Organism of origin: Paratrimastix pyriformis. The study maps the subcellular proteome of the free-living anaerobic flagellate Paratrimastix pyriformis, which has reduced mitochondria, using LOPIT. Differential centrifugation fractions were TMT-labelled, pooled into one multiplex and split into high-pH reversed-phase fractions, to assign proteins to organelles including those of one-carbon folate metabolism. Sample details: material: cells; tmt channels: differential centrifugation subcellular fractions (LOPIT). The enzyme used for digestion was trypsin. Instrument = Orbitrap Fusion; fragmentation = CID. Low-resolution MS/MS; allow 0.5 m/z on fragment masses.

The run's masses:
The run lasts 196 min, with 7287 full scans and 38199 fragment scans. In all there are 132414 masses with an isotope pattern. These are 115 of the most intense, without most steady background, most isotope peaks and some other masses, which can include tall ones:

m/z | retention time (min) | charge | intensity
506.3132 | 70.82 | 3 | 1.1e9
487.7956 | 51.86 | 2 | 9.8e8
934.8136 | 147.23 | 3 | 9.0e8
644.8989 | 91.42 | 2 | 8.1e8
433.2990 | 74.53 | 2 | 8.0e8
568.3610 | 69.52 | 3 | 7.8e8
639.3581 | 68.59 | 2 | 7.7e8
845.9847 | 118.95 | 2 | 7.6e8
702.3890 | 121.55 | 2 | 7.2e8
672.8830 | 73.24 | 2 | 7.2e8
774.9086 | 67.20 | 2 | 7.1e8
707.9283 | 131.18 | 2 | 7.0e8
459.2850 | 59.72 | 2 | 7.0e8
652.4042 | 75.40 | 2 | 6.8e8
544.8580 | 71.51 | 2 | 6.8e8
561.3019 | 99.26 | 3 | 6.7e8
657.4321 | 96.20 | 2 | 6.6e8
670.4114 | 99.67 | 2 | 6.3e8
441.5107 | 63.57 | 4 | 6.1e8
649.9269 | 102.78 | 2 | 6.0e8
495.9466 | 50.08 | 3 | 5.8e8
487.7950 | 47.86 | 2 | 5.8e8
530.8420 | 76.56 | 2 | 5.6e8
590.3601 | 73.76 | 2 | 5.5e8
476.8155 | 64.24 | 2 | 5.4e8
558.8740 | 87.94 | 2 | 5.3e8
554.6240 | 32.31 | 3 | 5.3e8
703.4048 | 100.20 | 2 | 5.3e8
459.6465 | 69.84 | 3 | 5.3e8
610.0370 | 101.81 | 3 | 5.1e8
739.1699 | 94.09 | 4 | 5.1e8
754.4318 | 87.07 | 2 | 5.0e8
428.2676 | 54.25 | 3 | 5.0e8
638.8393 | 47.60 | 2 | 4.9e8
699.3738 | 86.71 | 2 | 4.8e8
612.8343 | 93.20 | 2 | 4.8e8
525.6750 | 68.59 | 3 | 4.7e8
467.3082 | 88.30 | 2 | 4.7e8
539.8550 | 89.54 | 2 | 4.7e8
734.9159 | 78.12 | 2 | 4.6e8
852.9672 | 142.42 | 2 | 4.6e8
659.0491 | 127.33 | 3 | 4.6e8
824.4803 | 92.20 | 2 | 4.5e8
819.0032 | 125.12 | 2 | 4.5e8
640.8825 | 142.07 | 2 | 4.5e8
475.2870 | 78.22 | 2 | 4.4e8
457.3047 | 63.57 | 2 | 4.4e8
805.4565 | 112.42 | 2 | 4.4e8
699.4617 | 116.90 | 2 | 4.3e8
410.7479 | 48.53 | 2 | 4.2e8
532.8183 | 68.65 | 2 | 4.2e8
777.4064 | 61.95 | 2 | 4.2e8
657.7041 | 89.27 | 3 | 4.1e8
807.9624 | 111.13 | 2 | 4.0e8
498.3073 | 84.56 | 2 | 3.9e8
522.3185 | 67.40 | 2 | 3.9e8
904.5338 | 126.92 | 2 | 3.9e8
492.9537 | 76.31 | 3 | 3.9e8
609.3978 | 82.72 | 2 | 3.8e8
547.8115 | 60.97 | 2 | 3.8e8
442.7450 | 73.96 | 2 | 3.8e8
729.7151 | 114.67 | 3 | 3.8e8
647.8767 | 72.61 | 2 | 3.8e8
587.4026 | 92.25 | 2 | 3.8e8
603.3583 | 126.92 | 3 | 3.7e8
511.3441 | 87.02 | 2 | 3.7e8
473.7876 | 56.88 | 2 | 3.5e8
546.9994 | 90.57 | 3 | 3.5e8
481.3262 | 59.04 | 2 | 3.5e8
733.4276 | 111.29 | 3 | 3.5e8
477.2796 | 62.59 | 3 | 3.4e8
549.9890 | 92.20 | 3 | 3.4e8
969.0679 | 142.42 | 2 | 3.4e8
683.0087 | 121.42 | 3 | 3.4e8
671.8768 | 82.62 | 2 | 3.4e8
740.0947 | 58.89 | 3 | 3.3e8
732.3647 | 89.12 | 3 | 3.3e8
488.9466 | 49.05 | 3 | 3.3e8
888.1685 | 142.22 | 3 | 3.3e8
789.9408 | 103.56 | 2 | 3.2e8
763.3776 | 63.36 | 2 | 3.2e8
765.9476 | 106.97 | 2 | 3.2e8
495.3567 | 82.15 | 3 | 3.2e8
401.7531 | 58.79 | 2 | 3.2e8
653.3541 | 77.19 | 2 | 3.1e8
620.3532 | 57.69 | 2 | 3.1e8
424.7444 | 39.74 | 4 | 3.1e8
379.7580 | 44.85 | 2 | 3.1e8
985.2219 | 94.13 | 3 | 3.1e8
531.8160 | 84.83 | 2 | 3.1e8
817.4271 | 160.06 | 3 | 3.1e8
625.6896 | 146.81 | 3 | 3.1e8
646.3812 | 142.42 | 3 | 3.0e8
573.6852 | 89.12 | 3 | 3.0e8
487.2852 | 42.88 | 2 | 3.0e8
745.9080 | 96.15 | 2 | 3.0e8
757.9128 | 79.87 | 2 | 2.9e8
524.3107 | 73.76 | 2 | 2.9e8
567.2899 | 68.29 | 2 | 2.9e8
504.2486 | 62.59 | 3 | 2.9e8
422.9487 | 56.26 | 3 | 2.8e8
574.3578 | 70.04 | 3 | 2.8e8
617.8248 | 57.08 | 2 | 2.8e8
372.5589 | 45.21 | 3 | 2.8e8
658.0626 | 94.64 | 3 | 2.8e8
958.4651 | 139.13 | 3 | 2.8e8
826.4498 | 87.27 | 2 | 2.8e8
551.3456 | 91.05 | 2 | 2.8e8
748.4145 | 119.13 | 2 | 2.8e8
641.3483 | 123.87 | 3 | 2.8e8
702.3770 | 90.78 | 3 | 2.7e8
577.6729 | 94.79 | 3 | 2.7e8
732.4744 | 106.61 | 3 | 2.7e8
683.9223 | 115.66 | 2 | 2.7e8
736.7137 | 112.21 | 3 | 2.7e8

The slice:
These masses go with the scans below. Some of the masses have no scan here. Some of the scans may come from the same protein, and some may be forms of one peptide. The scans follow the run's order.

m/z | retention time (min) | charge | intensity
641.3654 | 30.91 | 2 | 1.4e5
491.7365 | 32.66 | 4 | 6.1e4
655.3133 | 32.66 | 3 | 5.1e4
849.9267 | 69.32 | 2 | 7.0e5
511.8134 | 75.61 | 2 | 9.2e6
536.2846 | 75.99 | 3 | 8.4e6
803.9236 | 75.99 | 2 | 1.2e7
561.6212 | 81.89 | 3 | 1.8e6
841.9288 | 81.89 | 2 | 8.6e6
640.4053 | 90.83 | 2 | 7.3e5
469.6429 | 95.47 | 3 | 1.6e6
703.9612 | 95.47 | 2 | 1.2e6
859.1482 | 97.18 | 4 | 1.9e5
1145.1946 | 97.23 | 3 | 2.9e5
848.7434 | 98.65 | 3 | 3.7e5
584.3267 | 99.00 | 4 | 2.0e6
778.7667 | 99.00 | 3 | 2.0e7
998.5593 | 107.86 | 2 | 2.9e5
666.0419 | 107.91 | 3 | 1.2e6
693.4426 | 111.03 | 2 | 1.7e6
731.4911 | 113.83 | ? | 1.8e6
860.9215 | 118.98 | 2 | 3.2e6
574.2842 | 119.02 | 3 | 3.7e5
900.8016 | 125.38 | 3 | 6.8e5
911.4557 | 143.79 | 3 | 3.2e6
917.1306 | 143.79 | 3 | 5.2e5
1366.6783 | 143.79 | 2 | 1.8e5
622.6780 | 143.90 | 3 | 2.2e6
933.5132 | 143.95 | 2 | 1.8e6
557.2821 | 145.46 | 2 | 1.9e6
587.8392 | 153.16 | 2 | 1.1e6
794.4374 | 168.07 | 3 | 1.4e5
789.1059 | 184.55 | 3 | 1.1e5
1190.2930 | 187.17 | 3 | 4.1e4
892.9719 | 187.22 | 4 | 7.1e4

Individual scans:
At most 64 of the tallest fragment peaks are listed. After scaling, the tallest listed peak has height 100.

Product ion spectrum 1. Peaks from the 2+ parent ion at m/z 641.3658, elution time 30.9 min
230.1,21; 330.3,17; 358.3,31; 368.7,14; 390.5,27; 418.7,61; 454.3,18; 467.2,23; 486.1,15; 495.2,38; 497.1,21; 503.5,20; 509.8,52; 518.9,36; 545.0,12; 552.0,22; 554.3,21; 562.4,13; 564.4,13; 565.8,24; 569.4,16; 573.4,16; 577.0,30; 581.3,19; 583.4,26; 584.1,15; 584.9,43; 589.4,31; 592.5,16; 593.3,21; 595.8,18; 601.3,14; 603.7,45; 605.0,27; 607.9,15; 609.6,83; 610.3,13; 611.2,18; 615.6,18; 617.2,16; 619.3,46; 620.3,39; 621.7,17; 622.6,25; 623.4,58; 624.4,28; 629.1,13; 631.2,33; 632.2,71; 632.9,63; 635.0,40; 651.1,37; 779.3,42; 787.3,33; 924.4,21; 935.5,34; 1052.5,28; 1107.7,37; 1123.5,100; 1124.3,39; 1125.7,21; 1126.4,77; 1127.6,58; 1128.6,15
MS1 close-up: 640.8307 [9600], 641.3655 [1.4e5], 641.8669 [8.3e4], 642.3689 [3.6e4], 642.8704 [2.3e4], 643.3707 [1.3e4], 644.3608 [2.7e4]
Match: unidentified

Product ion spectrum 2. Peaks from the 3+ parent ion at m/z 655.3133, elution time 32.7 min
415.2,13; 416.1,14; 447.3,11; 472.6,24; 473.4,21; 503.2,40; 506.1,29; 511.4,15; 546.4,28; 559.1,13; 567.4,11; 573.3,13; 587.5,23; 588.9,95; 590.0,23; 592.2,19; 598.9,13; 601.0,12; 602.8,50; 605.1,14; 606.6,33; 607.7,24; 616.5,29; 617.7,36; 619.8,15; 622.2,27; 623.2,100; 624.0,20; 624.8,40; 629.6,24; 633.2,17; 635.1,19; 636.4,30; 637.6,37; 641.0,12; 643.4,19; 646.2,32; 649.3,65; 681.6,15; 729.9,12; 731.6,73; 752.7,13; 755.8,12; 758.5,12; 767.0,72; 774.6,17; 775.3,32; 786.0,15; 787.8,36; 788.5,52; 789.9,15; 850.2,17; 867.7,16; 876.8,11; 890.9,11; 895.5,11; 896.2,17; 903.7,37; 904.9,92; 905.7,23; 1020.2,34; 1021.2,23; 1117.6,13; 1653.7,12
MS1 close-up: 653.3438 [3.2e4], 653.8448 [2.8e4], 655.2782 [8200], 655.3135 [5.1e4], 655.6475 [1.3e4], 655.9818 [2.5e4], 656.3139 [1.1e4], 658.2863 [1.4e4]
Match: (tmt)-GEGEADRPHGPEAPC(cam)R
Confidence: 0.99
Peak identities: y4 503.2, y10(2+) 588.9, y11(2+) +D 646.2, y12(2+) +A 681.6, y14(2+) +GE 775.3, b2 +(tmt)-GE 416.1, b6 788.5, b7(2+) +R 472.6, b12(2+) 731.6, b13(2+) +A 767.0, b15(2+) +PC(cam) 895.5, y3-17 415.2, precursor-18(3+) 649.3

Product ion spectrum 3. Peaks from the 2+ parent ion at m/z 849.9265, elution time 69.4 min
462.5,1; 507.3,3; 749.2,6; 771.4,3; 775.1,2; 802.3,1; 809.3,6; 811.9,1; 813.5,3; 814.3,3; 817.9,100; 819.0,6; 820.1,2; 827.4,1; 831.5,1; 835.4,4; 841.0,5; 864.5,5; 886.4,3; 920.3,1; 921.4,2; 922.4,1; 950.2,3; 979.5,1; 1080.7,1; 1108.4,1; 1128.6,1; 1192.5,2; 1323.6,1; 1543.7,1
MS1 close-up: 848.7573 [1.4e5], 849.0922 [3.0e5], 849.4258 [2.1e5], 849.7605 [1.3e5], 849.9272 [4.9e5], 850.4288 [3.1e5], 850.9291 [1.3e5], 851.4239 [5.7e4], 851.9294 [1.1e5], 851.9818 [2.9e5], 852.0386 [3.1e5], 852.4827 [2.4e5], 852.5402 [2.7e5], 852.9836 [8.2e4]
Match: (tmt)-NM(ox)QTDDLEMK(tmt)
Confidence: 0.99
Peak identities: y2 +MK(tmt) 507.3, y5 +DLE 864.5, b5 835.4, b8 +DLE 1192.5, b9 +M 1323.6, precursor-18(2+) 841.0

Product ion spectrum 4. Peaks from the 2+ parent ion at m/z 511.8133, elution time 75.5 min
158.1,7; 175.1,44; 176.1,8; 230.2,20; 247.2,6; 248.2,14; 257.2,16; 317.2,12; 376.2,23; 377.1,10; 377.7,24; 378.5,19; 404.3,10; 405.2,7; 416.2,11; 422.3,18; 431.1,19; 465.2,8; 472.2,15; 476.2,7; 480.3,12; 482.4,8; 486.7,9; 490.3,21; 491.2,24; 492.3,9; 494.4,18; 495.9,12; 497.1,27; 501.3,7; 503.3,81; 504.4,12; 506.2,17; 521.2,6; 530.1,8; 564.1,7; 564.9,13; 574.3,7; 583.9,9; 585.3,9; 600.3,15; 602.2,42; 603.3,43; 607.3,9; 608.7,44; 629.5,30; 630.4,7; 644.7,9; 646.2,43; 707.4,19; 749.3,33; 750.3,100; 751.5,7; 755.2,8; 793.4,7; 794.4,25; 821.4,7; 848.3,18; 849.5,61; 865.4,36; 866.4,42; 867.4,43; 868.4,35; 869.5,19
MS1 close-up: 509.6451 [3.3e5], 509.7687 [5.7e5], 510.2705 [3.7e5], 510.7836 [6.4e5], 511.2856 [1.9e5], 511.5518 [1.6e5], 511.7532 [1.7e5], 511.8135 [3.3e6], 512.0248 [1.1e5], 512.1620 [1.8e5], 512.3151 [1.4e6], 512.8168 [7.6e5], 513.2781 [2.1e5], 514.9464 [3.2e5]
Match: (tmt)-SVSVFVR
Confidence: 0.99
Peak identities: y1 +R 175.1, y5 607.3, b1 +(tmt)-S 317.2, b2 +V 416.2, b4 +SV 602.2, b5 +F 749.3, b6 +V 848.3, y1-17 158.1, y2-17 257.2, a4 574.3

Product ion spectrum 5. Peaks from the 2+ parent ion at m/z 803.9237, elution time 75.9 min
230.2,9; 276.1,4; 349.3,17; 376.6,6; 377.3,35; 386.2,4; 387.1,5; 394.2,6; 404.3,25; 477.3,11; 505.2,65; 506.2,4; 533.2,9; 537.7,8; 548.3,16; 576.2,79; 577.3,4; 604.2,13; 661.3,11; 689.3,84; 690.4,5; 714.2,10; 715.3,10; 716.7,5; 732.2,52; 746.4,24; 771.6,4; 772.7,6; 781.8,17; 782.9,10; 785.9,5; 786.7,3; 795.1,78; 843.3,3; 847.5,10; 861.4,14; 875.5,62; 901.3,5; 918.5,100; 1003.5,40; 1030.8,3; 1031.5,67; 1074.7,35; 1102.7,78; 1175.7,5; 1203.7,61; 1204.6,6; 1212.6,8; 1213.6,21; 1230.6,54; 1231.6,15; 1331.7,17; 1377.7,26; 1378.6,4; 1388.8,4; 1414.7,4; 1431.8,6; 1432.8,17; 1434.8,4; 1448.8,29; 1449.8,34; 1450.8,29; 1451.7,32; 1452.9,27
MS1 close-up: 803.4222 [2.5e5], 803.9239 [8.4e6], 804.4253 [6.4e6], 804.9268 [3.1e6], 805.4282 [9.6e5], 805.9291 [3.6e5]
Match: (tmt)-FQALGEQAEQTR
Confidence: 0.99
Peak identities: y2 +TR 276.1, y3 +Q 404.3, y4 +E 533.2, y5 +A 604.2, y6 +Q 732.2, y7 +E 861.4, y8 +G 918.5, y9 +L 1031.5, y10 +A 1102.7, y11 +Q 1230.6, b1 +(tmt)-F 377.3, b2 +Q 505.2, b3 +A 576.2, b4 +L 689.3, b5 +G 746.4, b6 +E 875.5, b7 +Q 1003.5, b8 +A 1074.7, b9 +E 1203.7, b10 +Q 1331.7, b11 +T 1432.8, y3-18 386.2, y3-17 387.1, y6-17 715.3, y7-18 843.3, y8-17 901.3, y11-18 1212.6, y11-17 1213.6, b11-18 1414.7, a1 349.3, a2 477.3, a3 548.3, a4 661.3, a6 847.5, a9 1175.7, precursor-18(2+) 795.1, b2 iso1 506.2, b3 iso1 577.3, b4 iso1 690.4, b9 iso1 1204.6, y11 iso1 1231.6

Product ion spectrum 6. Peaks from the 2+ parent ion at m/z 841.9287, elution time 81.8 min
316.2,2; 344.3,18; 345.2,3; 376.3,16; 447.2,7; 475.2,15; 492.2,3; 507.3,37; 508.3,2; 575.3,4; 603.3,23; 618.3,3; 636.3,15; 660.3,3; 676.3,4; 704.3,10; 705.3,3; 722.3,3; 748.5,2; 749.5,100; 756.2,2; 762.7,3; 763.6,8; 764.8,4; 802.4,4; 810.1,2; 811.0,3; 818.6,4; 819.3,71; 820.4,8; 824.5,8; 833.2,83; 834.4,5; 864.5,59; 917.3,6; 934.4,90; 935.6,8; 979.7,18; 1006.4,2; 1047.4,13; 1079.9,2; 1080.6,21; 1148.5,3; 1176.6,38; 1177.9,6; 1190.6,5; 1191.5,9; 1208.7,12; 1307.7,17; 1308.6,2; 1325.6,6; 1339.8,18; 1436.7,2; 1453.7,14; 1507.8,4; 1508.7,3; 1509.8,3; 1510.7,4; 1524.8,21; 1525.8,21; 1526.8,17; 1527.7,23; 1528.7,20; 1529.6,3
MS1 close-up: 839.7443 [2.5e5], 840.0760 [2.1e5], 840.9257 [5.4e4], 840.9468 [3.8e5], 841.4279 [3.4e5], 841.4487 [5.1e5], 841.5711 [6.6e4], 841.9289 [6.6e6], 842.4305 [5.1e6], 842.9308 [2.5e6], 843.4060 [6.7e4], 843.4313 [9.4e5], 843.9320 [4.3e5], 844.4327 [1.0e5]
Against scan 3, this peptide measures about 16.00 Da lighter. Recurring here: that scan's y2 and y5. Shifted by that mass: that scan's b5 to 819.3, b8 to 1176.6, b9 to 1307.7.
Match: (tmt)-NMQTDDLEMK(tmt)
Confidence: 0.99
Peak identities: y1 +K(tmt) 376.3, y2 +M 507.3, y3 +E 636.3, y4 +L 749.5, y5 +D 864.5, y6 +D 979.7, y7 +T 1080.6, y8 +Q 1208.7, y9 +M 1339.8, b1 +(tmt)-N 344.3, b2 +M 475.2, b3 +Q 603.3, b4 +T 704.3, b5 +D 819.3, b6 +D 934.4, b7 +L 1047.4, b8 +E 1176.6, b9 +M 1307.7, y8-18 1190.6, y8-17 1191.5, b5-17 802.4, a1 316.2, a2 447.2, a3 575.3, a4 676.3, a8 1148.5, precursor-18(2+) 833.2, y2 iso1 508.3, b4 iso1 705.3, b5 iso1 820.4, b9 iso1 1308.6

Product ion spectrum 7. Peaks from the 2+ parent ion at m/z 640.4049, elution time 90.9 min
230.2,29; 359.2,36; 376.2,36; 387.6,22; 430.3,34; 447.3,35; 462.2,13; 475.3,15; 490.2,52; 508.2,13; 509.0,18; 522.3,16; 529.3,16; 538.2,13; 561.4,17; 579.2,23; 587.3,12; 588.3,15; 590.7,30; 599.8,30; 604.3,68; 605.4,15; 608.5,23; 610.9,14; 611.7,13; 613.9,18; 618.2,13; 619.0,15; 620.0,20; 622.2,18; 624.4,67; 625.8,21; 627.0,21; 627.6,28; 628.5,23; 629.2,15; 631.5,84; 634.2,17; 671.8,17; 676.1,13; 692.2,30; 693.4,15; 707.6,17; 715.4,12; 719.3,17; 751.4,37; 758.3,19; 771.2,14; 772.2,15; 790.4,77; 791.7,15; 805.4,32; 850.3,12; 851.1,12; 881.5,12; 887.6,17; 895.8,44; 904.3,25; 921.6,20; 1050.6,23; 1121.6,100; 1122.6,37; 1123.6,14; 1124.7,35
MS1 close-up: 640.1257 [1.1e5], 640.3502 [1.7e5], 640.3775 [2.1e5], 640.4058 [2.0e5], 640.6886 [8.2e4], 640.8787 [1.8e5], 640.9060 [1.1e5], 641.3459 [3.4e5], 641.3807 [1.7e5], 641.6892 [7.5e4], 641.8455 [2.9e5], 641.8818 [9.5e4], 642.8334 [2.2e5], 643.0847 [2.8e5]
Match: (tmt)-YEGIIVK(tmt)
Confidence: 0.99
Peak identities: y1 +K(tmt) 376.2, y2 +V 475.3, y3 +I 588.3, y5 +GI 758.3, y6 +E 887.6, b2 +(tmt)-YE 522.3, b3 +G 579.2, b4 +I 692.2, b5 +I 805.4, b6 +V 904.3, precursor-18(2+) 631.5, b4 iso1 693.4

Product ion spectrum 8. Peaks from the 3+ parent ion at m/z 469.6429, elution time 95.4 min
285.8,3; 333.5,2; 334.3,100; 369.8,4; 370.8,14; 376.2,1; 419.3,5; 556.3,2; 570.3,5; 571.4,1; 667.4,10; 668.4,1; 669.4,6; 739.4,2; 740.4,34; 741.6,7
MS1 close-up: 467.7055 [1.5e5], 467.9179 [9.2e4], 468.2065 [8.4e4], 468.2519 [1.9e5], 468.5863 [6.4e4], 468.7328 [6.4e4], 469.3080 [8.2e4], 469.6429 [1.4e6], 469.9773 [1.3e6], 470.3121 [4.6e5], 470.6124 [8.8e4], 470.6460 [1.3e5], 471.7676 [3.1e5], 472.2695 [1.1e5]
Match: (tmt)-LAAALAPPPK(tmt)
Confidence: 0.99
Peak identities: y1 +K(tmt) 376.2, y3 +PP 570.3, y3(2+) 285.8, y4 +P 667.4, y4(2+) 334.3, y5(2+) +A 369.8, b4 556.3, b5 +L 669.4, b6 +A 740.4, b6(2+) 370.8, b7(2+) +P 419.3, y3 iso1 571.4, y4 iso1 668.4, b6 iso1 741.6

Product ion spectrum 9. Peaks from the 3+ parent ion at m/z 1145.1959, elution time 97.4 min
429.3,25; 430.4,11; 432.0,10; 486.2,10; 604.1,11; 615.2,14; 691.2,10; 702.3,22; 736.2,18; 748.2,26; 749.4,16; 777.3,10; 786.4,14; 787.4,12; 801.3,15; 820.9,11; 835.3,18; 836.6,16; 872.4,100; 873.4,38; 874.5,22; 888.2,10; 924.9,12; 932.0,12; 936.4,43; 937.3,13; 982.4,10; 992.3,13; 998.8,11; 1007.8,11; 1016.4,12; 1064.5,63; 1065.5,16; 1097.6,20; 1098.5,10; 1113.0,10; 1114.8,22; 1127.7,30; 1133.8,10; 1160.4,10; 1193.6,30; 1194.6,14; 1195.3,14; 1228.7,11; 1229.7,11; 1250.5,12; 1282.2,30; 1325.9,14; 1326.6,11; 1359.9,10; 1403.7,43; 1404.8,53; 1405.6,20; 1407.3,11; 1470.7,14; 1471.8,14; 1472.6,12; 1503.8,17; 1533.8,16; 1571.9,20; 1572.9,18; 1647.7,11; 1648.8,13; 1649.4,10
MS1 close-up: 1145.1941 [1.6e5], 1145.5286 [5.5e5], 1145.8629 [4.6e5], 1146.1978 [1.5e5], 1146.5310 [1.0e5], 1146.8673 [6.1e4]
Match: (tmt)-AQPGM(ox)AAPQMELTSGADEPIEGATSGSGDDAAR
Confidence: 0.98
Peak identities: y4 432.0, y6 +GD 604.1, y7 +S 691.2, y8 +G 748.2, y9 +S 835.3, y10 +T 936.4, y13 +EGA 1193.6, y15 +PI 1403.7, y17 +DE 1647.7, y20(2+) +SGA 932.0, y21(2+) +T 982.4, b2 +(tmt)-AQ 429.3, b6 801.3, b7 +A 872.4, b9 +PQ 1097.6, b10 +M 1228.7, b12 +EL 1470.7, b13 +T 1571.9, b18(2+) 1016.4, y15(2+) or a5 702.3, y12 or b19(2+) 1064.5, b7 iso1 873.4, y10 iso1 937.3, b9 iso1 1098.5, y13 iso1 1194.6, b10 iso1 1229.7, b12 iso1 1471.8, b13 iso1 1572.9, y17 iso1 1648.8

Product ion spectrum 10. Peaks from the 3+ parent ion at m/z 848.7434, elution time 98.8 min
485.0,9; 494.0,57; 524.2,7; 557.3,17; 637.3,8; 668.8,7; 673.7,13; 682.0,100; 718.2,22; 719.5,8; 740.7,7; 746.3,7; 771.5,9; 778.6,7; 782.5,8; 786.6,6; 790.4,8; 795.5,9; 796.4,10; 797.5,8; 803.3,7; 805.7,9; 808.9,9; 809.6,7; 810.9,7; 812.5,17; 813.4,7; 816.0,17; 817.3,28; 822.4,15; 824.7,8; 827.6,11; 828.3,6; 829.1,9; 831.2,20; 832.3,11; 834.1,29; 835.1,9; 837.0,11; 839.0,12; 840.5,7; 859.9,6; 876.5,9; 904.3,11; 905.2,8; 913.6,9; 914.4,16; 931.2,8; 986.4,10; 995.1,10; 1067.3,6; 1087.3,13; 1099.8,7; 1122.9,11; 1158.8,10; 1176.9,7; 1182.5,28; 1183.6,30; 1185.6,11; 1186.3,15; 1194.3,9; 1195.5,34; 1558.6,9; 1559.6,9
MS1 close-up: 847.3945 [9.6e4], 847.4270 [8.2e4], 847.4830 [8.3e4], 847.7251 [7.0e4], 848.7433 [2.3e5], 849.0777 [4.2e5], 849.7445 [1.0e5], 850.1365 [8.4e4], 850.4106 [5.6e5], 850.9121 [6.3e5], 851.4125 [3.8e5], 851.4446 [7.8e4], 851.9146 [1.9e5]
Match: (tmt)-AAC(cam)GEWYDFNDSSVRPITAR
Confidence: 0.99
Peak identities: y5 557.3, y7 +VR 812.5, y9 +SS 986.4, y9(2+) 494.0, y12(2+) +FND 682.0, y15(2+) +WYD 914.4, y18(2+) +C(cam)GE 1087.3, y19(2+) +A 1122.9, b5 718.2, b6 +W 904.3, b7 +Y 1067.3, b8 +D 1182.5, b11 +FND 1558.6, b17(2+) 1099.8, b19(2+) +TA 1185.6, y7-17 795.5, y7 iso1 813.4, b6 iso1 905.2, b11 iso1 1559.6

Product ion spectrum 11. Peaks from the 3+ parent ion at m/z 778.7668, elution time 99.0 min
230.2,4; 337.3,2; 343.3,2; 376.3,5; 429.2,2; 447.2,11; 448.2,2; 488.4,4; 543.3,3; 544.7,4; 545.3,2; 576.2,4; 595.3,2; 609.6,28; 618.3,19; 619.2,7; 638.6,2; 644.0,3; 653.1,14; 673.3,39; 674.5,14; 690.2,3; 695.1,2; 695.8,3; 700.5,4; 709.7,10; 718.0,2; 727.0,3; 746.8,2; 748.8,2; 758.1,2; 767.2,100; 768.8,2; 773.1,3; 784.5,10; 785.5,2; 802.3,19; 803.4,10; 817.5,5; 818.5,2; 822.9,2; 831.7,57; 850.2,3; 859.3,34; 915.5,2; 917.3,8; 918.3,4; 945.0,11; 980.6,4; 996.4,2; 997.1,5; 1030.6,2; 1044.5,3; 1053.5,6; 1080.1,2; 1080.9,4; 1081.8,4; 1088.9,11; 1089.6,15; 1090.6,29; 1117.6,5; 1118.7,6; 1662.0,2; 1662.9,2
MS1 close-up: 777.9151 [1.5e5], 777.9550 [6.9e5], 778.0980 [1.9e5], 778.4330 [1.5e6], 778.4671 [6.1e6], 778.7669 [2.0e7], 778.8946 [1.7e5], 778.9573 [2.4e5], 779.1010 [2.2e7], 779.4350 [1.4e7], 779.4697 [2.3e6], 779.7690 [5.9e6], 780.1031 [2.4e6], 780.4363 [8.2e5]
Match: (tmt)-LC(cam)DK(tmt)LESLDEPEAK(tmt)
Confidence: 0.99
Peak identities: y1 +K(tmt) 376.3, y2 +A 447.2, y3 +E 576.2, y4 +P 673.3, y5 +E 802.3, y6 +D 917.3, y7 +L 1030.6, y8 +S 1117.6, y11(2+) +K(tmt)LE 859.3, y13(2+) +C(cam)D 996.4, b1 +(tmt)-L 343.3, b3 +C(cam)D 618.3, b4(2+) +K(tmt) 488.4, b6(2+) +LE 609.6, b7(2+) +S 653.1, b8(2+) +L 709.7, b9(2+) +D 767.2, b10 +E 1662.0, b10(2+) 831.7, b12(2+) +PE 945.0, y2-18 429.2, y5-18 784.5, b7-18(2+) 644.0, b8-18(2+) 700.5, b9-18(2+) 758.1, y2 iso1 448.2, b3 iso1 619.2, y4 iso1 674.5, y5-18 iso1 785.5, y5 iso1 803.4, y6 iso1 918.3, b10 iso1 1662.9

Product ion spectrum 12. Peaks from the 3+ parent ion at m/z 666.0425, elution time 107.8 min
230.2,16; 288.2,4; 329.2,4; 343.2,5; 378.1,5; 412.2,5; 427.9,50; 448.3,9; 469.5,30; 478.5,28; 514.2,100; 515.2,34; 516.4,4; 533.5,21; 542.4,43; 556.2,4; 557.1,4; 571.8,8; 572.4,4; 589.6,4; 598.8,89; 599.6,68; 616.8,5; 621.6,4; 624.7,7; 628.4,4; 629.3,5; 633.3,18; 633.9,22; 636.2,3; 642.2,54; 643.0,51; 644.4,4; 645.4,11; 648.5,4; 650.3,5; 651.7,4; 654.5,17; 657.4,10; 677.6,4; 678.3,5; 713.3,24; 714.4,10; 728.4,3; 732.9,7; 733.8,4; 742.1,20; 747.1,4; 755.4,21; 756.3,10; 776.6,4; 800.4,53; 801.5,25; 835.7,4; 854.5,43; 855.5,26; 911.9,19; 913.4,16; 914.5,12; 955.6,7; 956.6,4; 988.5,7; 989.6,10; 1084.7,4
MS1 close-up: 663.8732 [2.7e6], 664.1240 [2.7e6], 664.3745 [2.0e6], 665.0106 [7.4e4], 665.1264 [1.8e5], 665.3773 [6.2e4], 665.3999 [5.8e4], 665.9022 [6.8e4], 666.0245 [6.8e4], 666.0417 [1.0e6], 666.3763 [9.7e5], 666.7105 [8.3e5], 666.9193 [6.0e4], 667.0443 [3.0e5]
Match: (tmt)-M(ox)APPLVTQLSAQPEIR
Confidence: 0.99
Peak identities: y2 +IR 288.2, y4 +PE 514.2, y6 +AQ 713.3, y7 +S 800.4, y8 +L 913.4, y10(2+) +TQ 571.8, b2 +(tmt)-M(ox)A 448.3, b5 +PPL 755.4, b6 +V 854.5, b6(2+) 427.9, b7 +T 955.6, b7(2+) 478.5, b8(2+) +Q 542.4, b9(2+) +L 598.8, b12(2+) +SAQ 742.1, b15(2+) +PEI 911.9, b8-18(2+) 533.5, b10-18(2+) 633.3, b12-18(2+) 732.9, y4 iso1 515.2, y6 iso1 714.4, b5 iso1 756.3, y7 iso1 801.5, b6 iso1 855.5, y8 iso1 914.5, b7 iso1 956.6

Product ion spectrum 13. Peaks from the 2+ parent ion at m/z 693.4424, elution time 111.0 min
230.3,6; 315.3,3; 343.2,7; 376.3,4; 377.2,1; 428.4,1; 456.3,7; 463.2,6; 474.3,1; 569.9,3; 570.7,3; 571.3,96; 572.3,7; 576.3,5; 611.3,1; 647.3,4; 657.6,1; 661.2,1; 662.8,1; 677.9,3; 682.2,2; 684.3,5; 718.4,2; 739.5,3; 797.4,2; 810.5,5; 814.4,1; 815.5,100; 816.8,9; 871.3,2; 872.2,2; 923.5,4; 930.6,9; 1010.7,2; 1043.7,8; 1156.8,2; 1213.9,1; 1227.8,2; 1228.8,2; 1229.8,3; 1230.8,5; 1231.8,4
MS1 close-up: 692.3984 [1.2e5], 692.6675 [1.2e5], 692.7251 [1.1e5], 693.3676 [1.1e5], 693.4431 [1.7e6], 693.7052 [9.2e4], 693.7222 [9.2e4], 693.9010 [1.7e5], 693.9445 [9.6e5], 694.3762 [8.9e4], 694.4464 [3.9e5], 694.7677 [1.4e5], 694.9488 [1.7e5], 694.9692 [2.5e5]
Match: (tmt)-LLDPAALSK(tmt)
Confidence: 0.99
Peak identities: y1 +K(tmt) 376.3, y2 +S 463.2, y3 +L 576.3, y4 +A 647.3, y6 +PA 815.5, y7 +D 930.6, y8 +L 1043.7, b1 +(tmt)-L 343.2, b2 +L 456.3, b3 +D 571.3, b5 +PA 739.5, b6 +A 810.5, b7 +L 923.5, a1 315.3, precursor-18(2+) 684.3, y1 iso1 377.2, b3 iso1 572.3

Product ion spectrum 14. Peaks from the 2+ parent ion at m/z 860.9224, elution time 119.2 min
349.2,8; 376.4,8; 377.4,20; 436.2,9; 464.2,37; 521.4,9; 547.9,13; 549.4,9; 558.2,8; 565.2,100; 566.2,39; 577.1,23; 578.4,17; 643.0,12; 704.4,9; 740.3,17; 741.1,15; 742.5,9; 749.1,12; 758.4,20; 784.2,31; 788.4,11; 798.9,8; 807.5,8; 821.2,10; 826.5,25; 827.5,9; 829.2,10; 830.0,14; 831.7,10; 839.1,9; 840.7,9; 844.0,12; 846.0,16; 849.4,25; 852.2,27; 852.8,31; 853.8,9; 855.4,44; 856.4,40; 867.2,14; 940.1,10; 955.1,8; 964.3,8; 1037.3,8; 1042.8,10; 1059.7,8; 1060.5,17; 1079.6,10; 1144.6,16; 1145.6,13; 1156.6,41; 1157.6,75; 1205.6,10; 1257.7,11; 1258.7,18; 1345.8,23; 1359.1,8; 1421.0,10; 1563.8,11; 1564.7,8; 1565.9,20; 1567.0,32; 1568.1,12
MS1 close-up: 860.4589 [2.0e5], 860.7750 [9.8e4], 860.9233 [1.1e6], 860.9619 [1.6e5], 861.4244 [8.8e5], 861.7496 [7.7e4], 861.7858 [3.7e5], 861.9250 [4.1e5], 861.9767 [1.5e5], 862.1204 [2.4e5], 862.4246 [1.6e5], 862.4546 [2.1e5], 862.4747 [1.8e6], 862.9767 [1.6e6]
Match: (tmt)-FSIYDWDTTSTR
Confidence: 0.90
Peak identities: y5 565.2, y9 1144.6, b1 +(tmt)-F 377.4, b3 +SI 577.1, b4 +Y 740.3, b5 +D 855.4, b7 +WD 1156.6, y8-17 964.3, a1 349.2, a2 436.2, a3 549.4, y4 or b2 464.2, b8 or y10 1257.7, precursor-18(2+) 852.2, precursor-17(2+) 852.8, y5 iso1 566.2, y9 iso1 1145.6

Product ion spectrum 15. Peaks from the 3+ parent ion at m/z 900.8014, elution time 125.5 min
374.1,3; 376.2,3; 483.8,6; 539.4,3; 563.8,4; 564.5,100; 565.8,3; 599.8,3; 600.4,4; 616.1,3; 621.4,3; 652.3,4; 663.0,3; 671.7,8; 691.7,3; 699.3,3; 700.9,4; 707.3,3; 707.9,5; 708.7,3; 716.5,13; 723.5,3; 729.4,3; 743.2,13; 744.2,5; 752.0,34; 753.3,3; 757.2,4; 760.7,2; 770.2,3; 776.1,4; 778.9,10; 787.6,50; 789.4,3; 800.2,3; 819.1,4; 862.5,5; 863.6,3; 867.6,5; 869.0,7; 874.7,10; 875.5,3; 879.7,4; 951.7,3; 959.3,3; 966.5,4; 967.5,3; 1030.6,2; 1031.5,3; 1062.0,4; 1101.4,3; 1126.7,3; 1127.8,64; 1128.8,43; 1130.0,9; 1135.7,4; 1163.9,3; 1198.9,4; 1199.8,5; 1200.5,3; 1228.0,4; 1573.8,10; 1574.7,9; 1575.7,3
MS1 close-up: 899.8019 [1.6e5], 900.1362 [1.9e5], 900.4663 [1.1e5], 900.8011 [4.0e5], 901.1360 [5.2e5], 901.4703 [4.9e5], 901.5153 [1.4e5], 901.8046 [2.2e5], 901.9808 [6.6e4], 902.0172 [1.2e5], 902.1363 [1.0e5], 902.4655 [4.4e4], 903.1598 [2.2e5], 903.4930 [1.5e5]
Match: (ac)-MEANQQTQQSTAAAAPPAPILYK(tmt)
Confidence: 0.99
Peak identities: y1 +K(tmt) 376.2, y2 +Y 539.4, y3 +L 652.3, y5 +PI 862.5, y7 +PA 1030.6, y8 +P 1127.8, y8(2+) 564.5, y9 +A 1198.9, y13(2+) 757.2, y21(2+) 1199.8, b3 +(ac)-MEA 374.1, b5 +NQ 616.1, b9 1101.4, b13(2+) 716.5, b14(2+) +A 752.0, b15 +A 1573.8, b15(2+) 787.6, b14-18(2+) or b14-17(2+) 743.2, y5 iso1 863.6, y8 iso1 1128.8, b15 iso1 1574.7

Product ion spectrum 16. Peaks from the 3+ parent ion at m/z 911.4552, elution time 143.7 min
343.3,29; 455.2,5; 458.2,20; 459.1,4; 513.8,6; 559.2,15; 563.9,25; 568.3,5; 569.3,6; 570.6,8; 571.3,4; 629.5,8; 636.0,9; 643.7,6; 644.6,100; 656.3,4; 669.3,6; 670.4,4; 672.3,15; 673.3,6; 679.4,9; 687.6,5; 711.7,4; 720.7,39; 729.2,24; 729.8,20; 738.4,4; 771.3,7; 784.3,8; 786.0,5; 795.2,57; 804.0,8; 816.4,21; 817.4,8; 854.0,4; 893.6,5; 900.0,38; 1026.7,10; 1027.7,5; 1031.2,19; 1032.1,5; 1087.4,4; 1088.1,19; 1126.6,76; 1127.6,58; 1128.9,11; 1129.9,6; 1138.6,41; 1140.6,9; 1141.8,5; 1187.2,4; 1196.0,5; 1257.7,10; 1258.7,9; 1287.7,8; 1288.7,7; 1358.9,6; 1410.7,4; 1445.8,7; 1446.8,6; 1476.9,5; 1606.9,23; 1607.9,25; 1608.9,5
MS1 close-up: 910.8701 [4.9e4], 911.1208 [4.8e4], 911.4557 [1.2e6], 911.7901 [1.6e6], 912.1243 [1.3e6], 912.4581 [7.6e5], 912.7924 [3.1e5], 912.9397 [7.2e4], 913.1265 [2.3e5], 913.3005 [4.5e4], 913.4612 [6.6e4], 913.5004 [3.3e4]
Match: (tmt)-LPESC(cam)PLNFSTMPEEVLTDPAR
Confidence: 0.99
Peak identities: y4 458.2, y5 +T 559.2, y6 +L 672.3, y7 +V 771.3, y10 +PEE 1126.6, y10(2+) 563.9, y11 +M 1257.7, y11(2+) 629.5, y13 +ST 1445.8, y15(2+) +NF 854.0, b3 +(tmt)-LPE 569.3, b4 +S 656.3, b5 +C(cam) 816.4, b7 +PL 1026.7, b8 +N 1140.6, b9 +F 1287.7, b9(2+) 644.6, b11(2+) +ST 738.4, b12 +M 1606.9, b12(2+) 804.0, b16(2+) 1031.2, b12-18(2+) 795.2, y3 or b1 343.3, b11-18(2+) or b11-17(2+) 729.8, y4 iso1 459.1, y6 iso1 673.3, b5 iso1 817.4, b7 iso1 1027.7, y10 iso1 1127.6, b8 iso1 1141.8, y11 iso1 1258.7, b9 iso1 1288.7, y13 iso1 1446.8, b12 iso1 1607.9

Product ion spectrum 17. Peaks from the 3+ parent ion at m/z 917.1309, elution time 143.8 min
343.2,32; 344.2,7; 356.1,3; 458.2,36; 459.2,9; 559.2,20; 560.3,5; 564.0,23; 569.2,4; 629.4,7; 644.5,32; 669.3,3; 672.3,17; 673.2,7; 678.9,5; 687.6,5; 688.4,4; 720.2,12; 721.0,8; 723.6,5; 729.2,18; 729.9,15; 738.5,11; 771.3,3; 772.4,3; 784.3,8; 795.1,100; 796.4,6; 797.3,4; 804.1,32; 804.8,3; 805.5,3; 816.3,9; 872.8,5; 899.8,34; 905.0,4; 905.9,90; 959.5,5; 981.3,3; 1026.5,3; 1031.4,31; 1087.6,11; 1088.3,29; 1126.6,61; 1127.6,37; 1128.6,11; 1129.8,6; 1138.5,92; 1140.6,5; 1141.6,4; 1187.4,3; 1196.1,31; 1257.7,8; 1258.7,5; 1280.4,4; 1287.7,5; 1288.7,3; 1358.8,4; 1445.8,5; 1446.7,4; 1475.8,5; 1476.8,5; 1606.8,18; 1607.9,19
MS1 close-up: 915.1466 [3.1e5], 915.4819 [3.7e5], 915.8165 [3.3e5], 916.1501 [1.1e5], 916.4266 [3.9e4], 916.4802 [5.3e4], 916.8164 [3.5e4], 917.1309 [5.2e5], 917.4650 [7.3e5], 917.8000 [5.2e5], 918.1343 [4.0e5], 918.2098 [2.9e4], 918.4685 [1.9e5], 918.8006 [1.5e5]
Match: (tmt)-LPESC(cam)PLNFSTM(ox)PEEVLTDPAR picked at isotope +1
Confidence: 0.85
Peak identities: y4 458.2, y5 +T 559.2, y6 +L 672.3, y7 +V 771.3, y10 +PEE 1126.6, y10(2+) 564.0, y14(2+) 804.8, b3 +(tmt)-LPE 569.2, b5 +SC(cam) 816.3, b7 +PL 1026.5, b8 +N 1140.6, b9(2+) +F 644.5, b11 +ST 1475.8, b11(2+) 738.5, b11-18(2+) 729.2, b1 or y3 343.2, y4 iso1 459.2, y5 iso1 560.3, y6 iso1 673.2, y10 iso1 1127.6, b8 iso1 1141.6, b11 iso1 1476.8

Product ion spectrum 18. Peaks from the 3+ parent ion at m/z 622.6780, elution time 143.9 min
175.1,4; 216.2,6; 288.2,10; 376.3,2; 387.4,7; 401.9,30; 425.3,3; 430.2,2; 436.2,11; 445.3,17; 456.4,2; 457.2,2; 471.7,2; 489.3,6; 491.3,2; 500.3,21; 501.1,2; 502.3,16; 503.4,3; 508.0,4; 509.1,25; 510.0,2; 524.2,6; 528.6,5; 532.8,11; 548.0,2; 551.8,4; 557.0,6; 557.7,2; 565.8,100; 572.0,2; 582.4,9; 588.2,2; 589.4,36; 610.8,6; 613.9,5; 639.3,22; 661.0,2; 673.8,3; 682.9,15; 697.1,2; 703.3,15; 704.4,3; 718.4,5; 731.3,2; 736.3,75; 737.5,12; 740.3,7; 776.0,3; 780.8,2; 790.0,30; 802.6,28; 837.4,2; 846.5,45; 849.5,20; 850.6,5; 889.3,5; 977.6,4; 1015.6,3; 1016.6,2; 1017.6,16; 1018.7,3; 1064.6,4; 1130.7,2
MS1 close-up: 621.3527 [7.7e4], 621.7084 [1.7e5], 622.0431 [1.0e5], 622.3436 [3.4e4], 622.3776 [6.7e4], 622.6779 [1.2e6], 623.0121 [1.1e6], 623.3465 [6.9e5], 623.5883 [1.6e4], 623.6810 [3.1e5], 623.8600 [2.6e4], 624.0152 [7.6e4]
Match: (tmt)-TVGTDVSQLFSDVIR
Confidence: 0.99
Peak identities: y1 +R 175.1, y2 +I 288.2, y3 +V 387.4, y4 +D 502.3, y5 +S 589.4, y6 +F 736.3, y7 +L 849.5, y7(2+) 425.3, y8 +Q 977.6, y8(2+) 489.3, y9 +S 1064.6, y9(2+) 532.8, y10(2+) +V 582.4, b4 588.2, b5 +D 703.3, b6 +V 802.6, b6(2+) 401.9, b7 +S 889.3, b7(2+) 445.3, b8 +Q 1017.6, b8(2+) 509.1, b9 +L 1130.7, b9(2+) 565.8, b10(2+) +F 639.3, b11(2+) +S 682.9, b12(2+) +D 740.3, b13(2+) +V 790.0, b14(2+) +I 846.5, y6-18 718.4, b7-18(2+) 436.2, b8-18(2+) 500.3, b9-18(2+) 557.0, y4 iso1 503.4, b5 iso1 704.4, y6 iso1 737.5, y7 iso1 850.6, b8 iso1 1018.7

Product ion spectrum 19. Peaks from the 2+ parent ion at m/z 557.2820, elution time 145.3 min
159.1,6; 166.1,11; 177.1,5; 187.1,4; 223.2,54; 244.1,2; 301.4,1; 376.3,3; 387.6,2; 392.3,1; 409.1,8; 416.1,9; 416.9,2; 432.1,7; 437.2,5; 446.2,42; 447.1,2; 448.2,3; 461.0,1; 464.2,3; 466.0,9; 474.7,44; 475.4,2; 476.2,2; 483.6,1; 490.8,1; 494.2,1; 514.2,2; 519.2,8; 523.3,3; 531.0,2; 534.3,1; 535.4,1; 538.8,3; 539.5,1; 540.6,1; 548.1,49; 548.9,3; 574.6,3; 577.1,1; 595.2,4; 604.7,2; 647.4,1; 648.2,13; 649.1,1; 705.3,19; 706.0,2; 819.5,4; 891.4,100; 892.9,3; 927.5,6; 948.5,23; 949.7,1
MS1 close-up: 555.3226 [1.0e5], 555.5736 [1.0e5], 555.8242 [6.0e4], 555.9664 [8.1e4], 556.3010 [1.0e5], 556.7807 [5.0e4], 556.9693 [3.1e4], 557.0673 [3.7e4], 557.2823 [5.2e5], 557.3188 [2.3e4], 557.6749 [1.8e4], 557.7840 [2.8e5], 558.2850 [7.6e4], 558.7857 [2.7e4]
Match: (tmt)-AM(ox)AEAYGR
Confidence: 0.40
Peak identities: y4 466.0, y5 +E 595.2, b2 +(tmt)-AM(ox) 448.2, b3 +A 519.2, b4 +E 648.2, precursor-18(2+) 548.1, b4 iso1 649.1

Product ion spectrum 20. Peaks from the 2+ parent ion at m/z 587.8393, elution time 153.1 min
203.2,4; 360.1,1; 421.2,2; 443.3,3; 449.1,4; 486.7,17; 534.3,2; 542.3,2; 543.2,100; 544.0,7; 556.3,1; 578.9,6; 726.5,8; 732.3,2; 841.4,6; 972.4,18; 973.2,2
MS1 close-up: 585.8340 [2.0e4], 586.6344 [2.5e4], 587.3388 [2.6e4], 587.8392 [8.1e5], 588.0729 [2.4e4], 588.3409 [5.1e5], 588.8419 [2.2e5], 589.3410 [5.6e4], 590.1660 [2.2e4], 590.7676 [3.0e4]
Match: (tmt)-GGVLGLDMLA
Confidence: 0.99
Peak identities: y2 +LA 203.2, y4 +DM 449.1, y7 +LGL 732.3, b3 +(tmt)-GGV 443.3, b4 +L 556.3, b6 +GL 726.5, b7 +D 841.4, b8 +M 972.4, precursor-18(2+) 578.9

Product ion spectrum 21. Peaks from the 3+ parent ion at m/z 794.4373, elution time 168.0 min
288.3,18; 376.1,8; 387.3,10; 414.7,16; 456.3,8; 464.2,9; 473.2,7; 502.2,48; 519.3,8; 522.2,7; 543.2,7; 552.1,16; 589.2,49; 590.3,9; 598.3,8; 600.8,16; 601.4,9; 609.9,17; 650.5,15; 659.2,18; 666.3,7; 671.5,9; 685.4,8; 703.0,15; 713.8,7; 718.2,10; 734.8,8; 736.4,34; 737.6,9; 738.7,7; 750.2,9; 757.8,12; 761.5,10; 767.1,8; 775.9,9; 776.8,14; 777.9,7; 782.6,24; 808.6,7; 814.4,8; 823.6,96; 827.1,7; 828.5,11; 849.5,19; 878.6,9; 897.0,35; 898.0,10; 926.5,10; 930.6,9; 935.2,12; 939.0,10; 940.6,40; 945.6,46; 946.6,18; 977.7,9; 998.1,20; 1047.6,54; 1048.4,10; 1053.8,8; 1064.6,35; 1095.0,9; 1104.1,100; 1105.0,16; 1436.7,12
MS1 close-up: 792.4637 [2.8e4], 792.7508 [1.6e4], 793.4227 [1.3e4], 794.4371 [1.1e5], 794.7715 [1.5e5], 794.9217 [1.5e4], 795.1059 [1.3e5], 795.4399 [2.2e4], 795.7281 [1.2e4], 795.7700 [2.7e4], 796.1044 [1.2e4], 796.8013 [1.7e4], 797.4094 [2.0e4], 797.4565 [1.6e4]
Against scan 18, this peptide measures about 515.28 Da heavier. Shared peaks include scan 18's y2, y3, y4, y5, y6, y7, y8 and y9. Moved by the same mass, divided by the ion's charge: that scan's b6(2+) to 659.2 (b11(2+) here), b7(2+) to 703.0 (b12(2+) here), b8(2+) to 767.1 (b13(2+) here), b9(2+) to 823.6 (b14(2+) here), b10(2+) to 897.0 (b15(2+) here).
Match: (tmt)-IIAAM(ox)TVGTDVSQLFSDVIR
Confidence: 0.99
Peak identities: y2 +IR 288.3, y3 +V 387.3, y4 +D 502.2, y5 +S 589.2, y6 +F 736.4, y7 +L 849.5, y8 +Q 977.7, y9 +S 1064.6, y13 1436.7, b2 +(tmt)-II 456.3, b4 +AA 598.3, b7 +M(ox)TV 945.6, b7(2+) 473.2, b10(2+) +GTD 609.9, b11(2+) +V 659.2, b12(2+) +S 703.0, b13(2+) +Q 767.1, b14(2+) +L 823.6, b15(2+) +F 897.0, b16(2+) +S 940.6, b17(2+) +D 998.1, b18(2+) +V 1047.6, b19(2+) +I 1104.1, b6-18 828.5, b11-18(2+) 650.5, b14-18(2+) 814.4, b19-18(2+) 1095.0, y5 iso1 590.3, b7 iso1 946.6

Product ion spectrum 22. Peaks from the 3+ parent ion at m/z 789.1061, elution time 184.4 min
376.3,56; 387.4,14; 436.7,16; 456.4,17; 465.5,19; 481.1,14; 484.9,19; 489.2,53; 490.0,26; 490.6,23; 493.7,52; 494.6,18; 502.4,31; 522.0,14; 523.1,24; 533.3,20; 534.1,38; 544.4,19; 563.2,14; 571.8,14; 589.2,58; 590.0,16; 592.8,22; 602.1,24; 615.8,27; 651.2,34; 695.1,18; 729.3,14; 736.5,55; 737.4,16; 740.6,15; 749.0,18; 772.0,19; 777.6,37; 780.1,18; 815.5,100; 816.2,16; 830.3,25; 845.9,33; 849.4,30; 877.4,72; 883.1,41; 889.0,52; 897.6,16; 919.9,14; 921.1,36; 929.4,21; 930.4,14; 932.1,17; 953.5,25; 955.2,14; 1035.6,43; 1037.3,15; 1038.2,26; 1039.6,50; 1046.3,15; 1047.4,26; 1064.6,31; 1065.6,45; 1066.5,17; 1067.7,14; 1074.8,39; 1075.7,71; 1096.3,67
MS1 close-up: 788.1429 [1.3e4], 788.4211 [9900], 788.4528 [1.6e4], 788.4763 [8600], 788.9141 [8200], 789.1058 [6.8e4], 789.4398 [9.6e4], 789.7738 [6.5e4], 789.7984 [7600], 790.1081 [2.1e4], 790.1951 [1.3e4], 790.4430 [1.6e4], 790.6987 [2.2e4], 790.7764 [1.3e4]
Compared with scan 21, the neutral mass is about 15.99 Da lighter. Recurring here: that scan's b2, y3, y4, y5, y6, y7 and y9. Moved by the same mass, divided by the ion's charge: scan 21's b7 to 929.4, b10(2+) to 602.1, b11(2+) to 651.2, b12(2+) to 695.1, b14(2+) to 815.5.
Match: (tmt)-IIAAMTVGTDVSQLFSDVIR
Confidence: 0.99
Peak identities: y3 +VIR 387.4, y4 +D 502.4, y5 +S 589.2, y6 +F 736.5, y7 +L 849.4, y9 +SQ 1064.6, y17(2+) 919.9, b2 +(tmt)-II 456.4, b5 +AAM 729.3, b6 +T 830.3, b7 +V 929.4, b10(2+) +GTD 602.1, b11(2+) +V 651.2, b12(2+) +S 695.1, b14(2+) +QL 815.5, b15(2+) +F 889.0, b18(2+) +SDV 1039.6, b19(2+) +I 1096.3, y6 iso1 737.4, b7 iso1 930.4

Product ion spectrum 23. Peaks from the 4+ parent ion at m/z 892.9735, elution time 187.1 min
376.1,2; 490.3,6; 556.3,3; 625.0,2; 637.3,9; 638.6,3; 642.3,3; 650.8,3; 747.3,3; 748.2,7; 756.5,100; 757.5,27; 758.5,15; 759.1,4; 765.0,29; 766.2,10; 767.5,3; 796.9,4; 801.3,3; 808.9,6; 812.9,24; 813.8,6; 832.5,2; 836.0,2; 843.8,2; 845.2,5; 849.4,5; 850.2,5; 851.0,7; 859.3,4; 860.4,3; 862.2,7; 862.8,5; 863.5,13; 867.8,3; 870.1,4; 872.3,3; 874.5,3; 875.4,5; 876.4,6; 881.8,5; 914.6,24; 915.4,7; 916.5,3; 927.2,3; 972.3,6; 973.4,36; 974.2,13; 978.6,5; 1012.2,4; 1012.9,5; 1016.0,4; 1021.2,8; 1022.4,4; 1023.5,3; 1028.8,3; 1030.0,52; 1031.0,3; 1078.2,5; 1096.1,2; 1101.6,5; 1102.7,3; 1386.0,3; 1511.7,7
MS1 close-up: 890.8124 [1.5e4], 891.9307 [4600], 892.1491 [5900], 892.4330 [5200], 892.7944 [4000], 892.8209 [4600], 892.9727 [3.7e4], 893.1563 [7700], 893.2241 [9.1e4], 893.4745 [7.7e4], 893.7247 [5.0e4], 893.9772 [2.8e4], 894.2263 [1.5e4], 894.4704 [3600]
Match: (tmt)-GGVLGLDM(ox)LAENLSTEVIPPEFEFQFNK(tmt)
Confidence: 0.90
Peak identities: y1 +K(tmt) 376.1, y2 +N 490.3, y3 +F 637.3, y10(2+) 756.5, y11(2+) +I 812.9, y15(2+) 1021.2, b4 556.3, b9 1101.6, b17(2+) 973.4, b18(2+) +I 1030.0, b16-18(2+) 914.6, b13(2+) or y4 765.0, b9 iso1 1102.7

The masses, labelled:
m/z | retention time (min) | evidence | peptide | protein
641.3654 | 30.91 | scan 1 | unlabelled | -
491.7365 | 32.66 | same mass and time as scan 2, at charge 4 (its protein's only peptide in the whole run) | (tmt)-GEGEADRPHGPEAPC(cam)R | Conserved oligomeric Golgi complex subunit 1 (COG1) (A0ABQ8V0K5) (rests on one peptide)
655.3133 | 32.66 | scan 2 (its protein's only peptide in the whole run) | (tmt)-GEGEADRPHGPEAPC(cam)R | Conserved oligomeric Golgi complex subunit 1 (COG1) (A0ABQ8V0K5) (rests on one peptide)
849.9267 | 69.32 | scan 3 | (tmt)-NM(ox)QTDDLEMK(tmt) | Adaptor protein complex 1/2 (AP-1/2) (A0ABQ8UQC8)
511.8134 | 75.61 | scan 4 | (tmt)-SVSVFVR | Adaptor protein complex 1/2 (AP-1/2) (A0ABQ8UQC8)
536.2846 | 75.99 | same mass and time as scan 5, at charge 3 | (tmt)-FQALGEQAEQTR | Adaptor protein complex 1/2 (AP-1/2) (A0ABQ8UQC8)
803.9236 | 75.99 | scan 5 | (tmt)-FQALGEQAEQTR | Adaptor protein complex 1/2 (AP-1/2) (A0ABQ8UQC8)
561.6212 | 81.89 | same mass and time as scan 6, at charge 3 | (tmt)-NMQTDDLEMK(tmt) | Adaptor protein complex 1/2 (AP-1/2) (A0ABQ8UQC8)
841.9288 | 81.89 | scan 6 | (tmt)-NMQTDDLEMK(tmt) | Adaptor protein complex 1/2 (AP-1/2) (A0ABQ8UQC8)
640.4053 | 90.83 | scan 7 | (tmt)-YEGIIVK(tmt) | Adaptor protein complex 1/2 (AP-1/2) (A0ABQ8UQC8)
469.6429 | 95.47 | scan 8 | (tmt)-LAAALAPPPK(tmt) | Methionine aminopeptidase 1 (A0ABQ8UGX0)
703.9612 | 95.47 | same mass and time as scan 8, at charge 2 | (tmt)-LAAALAPPPK(tmt) | Methionine aminopeptidase 1 (A0ABQ8UGX0)
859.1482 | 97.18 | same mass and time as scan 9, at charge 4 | (tmt)-AQPGM(ox)AAPQMELTSGADEPIEGATSGSGDDAAR | Adaptor protein complex 1/2 (AP-1/2) (A0ABQ8UQC8)
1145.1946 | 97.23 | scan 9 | (tmt)-AQPGM(ox)AAPQMELTSGADEPIEGATSGSGDDAAR | Adaptor protein complex 1/2 (AP-1/2) (A0ABQ8UQC8)
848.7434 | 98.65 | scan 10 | (tmt)-AAC(cam)GEWYDFNDSSVRPITAR | Ubiquitin carboxyl-terminal hydrolase 7 (A0ABQ8UAX6)
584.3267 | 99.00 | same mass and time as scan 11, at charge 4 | (tmt)-LC(cam)DK(tmt)LESLDEPEAK(tmt) | Adaptor protein complex 1/2 (AP-1/2) (A0ABQ8UQC8)
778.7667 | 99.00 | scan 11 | (tmt)-LC(cam)DK(tmt)LESLDEPEAK(tmt) | Adaptor protein complex 1/2 (AP-1/2) (A0ABQ8UQC8)
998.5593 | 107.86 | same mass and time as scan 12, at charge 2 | (tmt)-M(ox)APPLVTQLSAQPEIR | Adaptor protein complex 1/2 (AP-1/2) (A0ABQ8UQC8)
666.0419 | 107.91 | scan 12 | (tmt)-M(ox)APPLVTQLSAQPEIR | Adaptor protein complex 1/2 (AP-1/2) (A0ABQ8UQC8)
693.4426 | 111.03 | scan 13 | (tmt)-LLDPAALSK(tmt) | Ubiquitin carboxyl-terminal hydrolase 7 (A0ABQ8UAX6)
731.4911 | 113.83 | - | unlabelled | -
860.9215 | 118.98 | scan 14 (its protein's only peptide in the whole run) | (tmt)-FSIYDWDTTSTR | Nicotinic receptor-associated protein 1 (A0ABQ8ULT5) (rests on one peptide)
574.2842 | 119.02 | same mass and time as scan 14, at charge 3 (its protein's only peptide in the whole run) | (tmt)-FSIYDWDTTSTR | Nicotinic receptor-associated protein 1 (A0ABQ8ULT5) (rests on one peptide)
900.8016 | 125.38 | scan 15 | (ac)-MEANQQTQQSTAAAAPPAPILYK(tmt) | Methionine aminopeptidase 1 (A0ABQ8UGX0)
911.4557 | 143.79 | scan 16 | (tmt)-LPESC(cam)PLNFSTMPEEVLTDPAR | Methionine aminopeptidase 1 (A0ABQ8UGX0)
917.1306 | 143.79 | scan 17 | (tmt)-LPESC(cam)PLNFSTM(ox)PEEVLTDPAR picked at isotope +1 | Methionine aminopeptidase 1 (A0ABQ8UGX0)
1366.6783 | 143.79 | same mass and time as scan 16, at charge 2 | (tmt)-LPESC(cam)PLNFSTMPEEVLTDPAR | Methionine aminopeptidase 1 (A0ABQ8UGX0)
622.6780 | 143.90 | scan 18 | (tmt)-TVGTDVSQLFSDVIR | Adaptor protein complex 1/2 (AP-1/2) (A0ABQ8UQC8)
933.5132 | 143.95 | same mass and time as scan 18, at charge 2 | (tmt)-TVGTDVSQLFSDVIR | Adaptor protein complex 1/2 (AP-1/2) (A0ABQ8UQC8)
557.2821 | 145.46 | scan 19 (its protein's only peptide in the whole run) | (tmt)-AM(ox)AEAYGR (only a guess) | TOG domain-containing protein (A0ABQ8UMK6), if the peptide is right (rests on one peptide)
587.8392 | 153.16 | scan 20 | (tmt)-GGVLGLDMLA | Adaptor protein complex 1/2 (AP-1/2) (A0ABQ8UQC8)
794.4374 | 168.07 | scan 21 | (tmt)-IIAAM(ox)TVGTDVSQLFSDVIR | Adaptor protein complex 1/2 (AP-1/2) (A0ABQ8UQC8)
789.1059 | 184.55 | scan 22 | (tmt)-IIAAMTVGTDVSQLFSDVIR | Adaptor protein complex 1/2 (AP-1/2) (A0ABQ8UQC8)
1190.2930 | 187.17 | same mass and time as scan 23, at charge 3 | (tmt)-GGVLGLDM(ox)LAENLSTEVIPPEFEFQFNK(tmt) | Adaptor protein complex 1/2 (AP-1/2) (A0ABQ8UQC8)
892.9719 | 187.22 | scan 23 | (tmt)-GGVLGLDM(ox)LAENLSTEVIPPEFEFQFNK(tmt) | Adaptor protein complex 1/2 (AP-1/2) (A0ABQ8UQC8)

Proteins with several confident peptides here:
- Scans 3, 4, 5, 6, 7, 9, 11, 12, 18, 20, 21, 22 and 23: 11 peptides of Adaptor protein complex 1/2 (AP-1/2) (PAPYR_2423, A0ABQ8UQC8). These scans cover residues 38-67, 284-299, 426-446, 594-626, 720-747, 768-774 and 835-846 of its 935 residues.
- Scans 8, 15, 16 and 17: 3 peptides of Methionine aminopeptidase 1 (PAPYR_6293, A0ABQ8UGX0). These scans cover residues 1-23 and 351-382 of its 400 residues.
- Scans 10 and 13: 2 peptides of Ubiquitin carboxyl-terminal hydrolase 7 (PAPYR_10420, A0ABQ8UAX6). These scans cover residues 734-753 and 1388-1396 of its 1661 residues.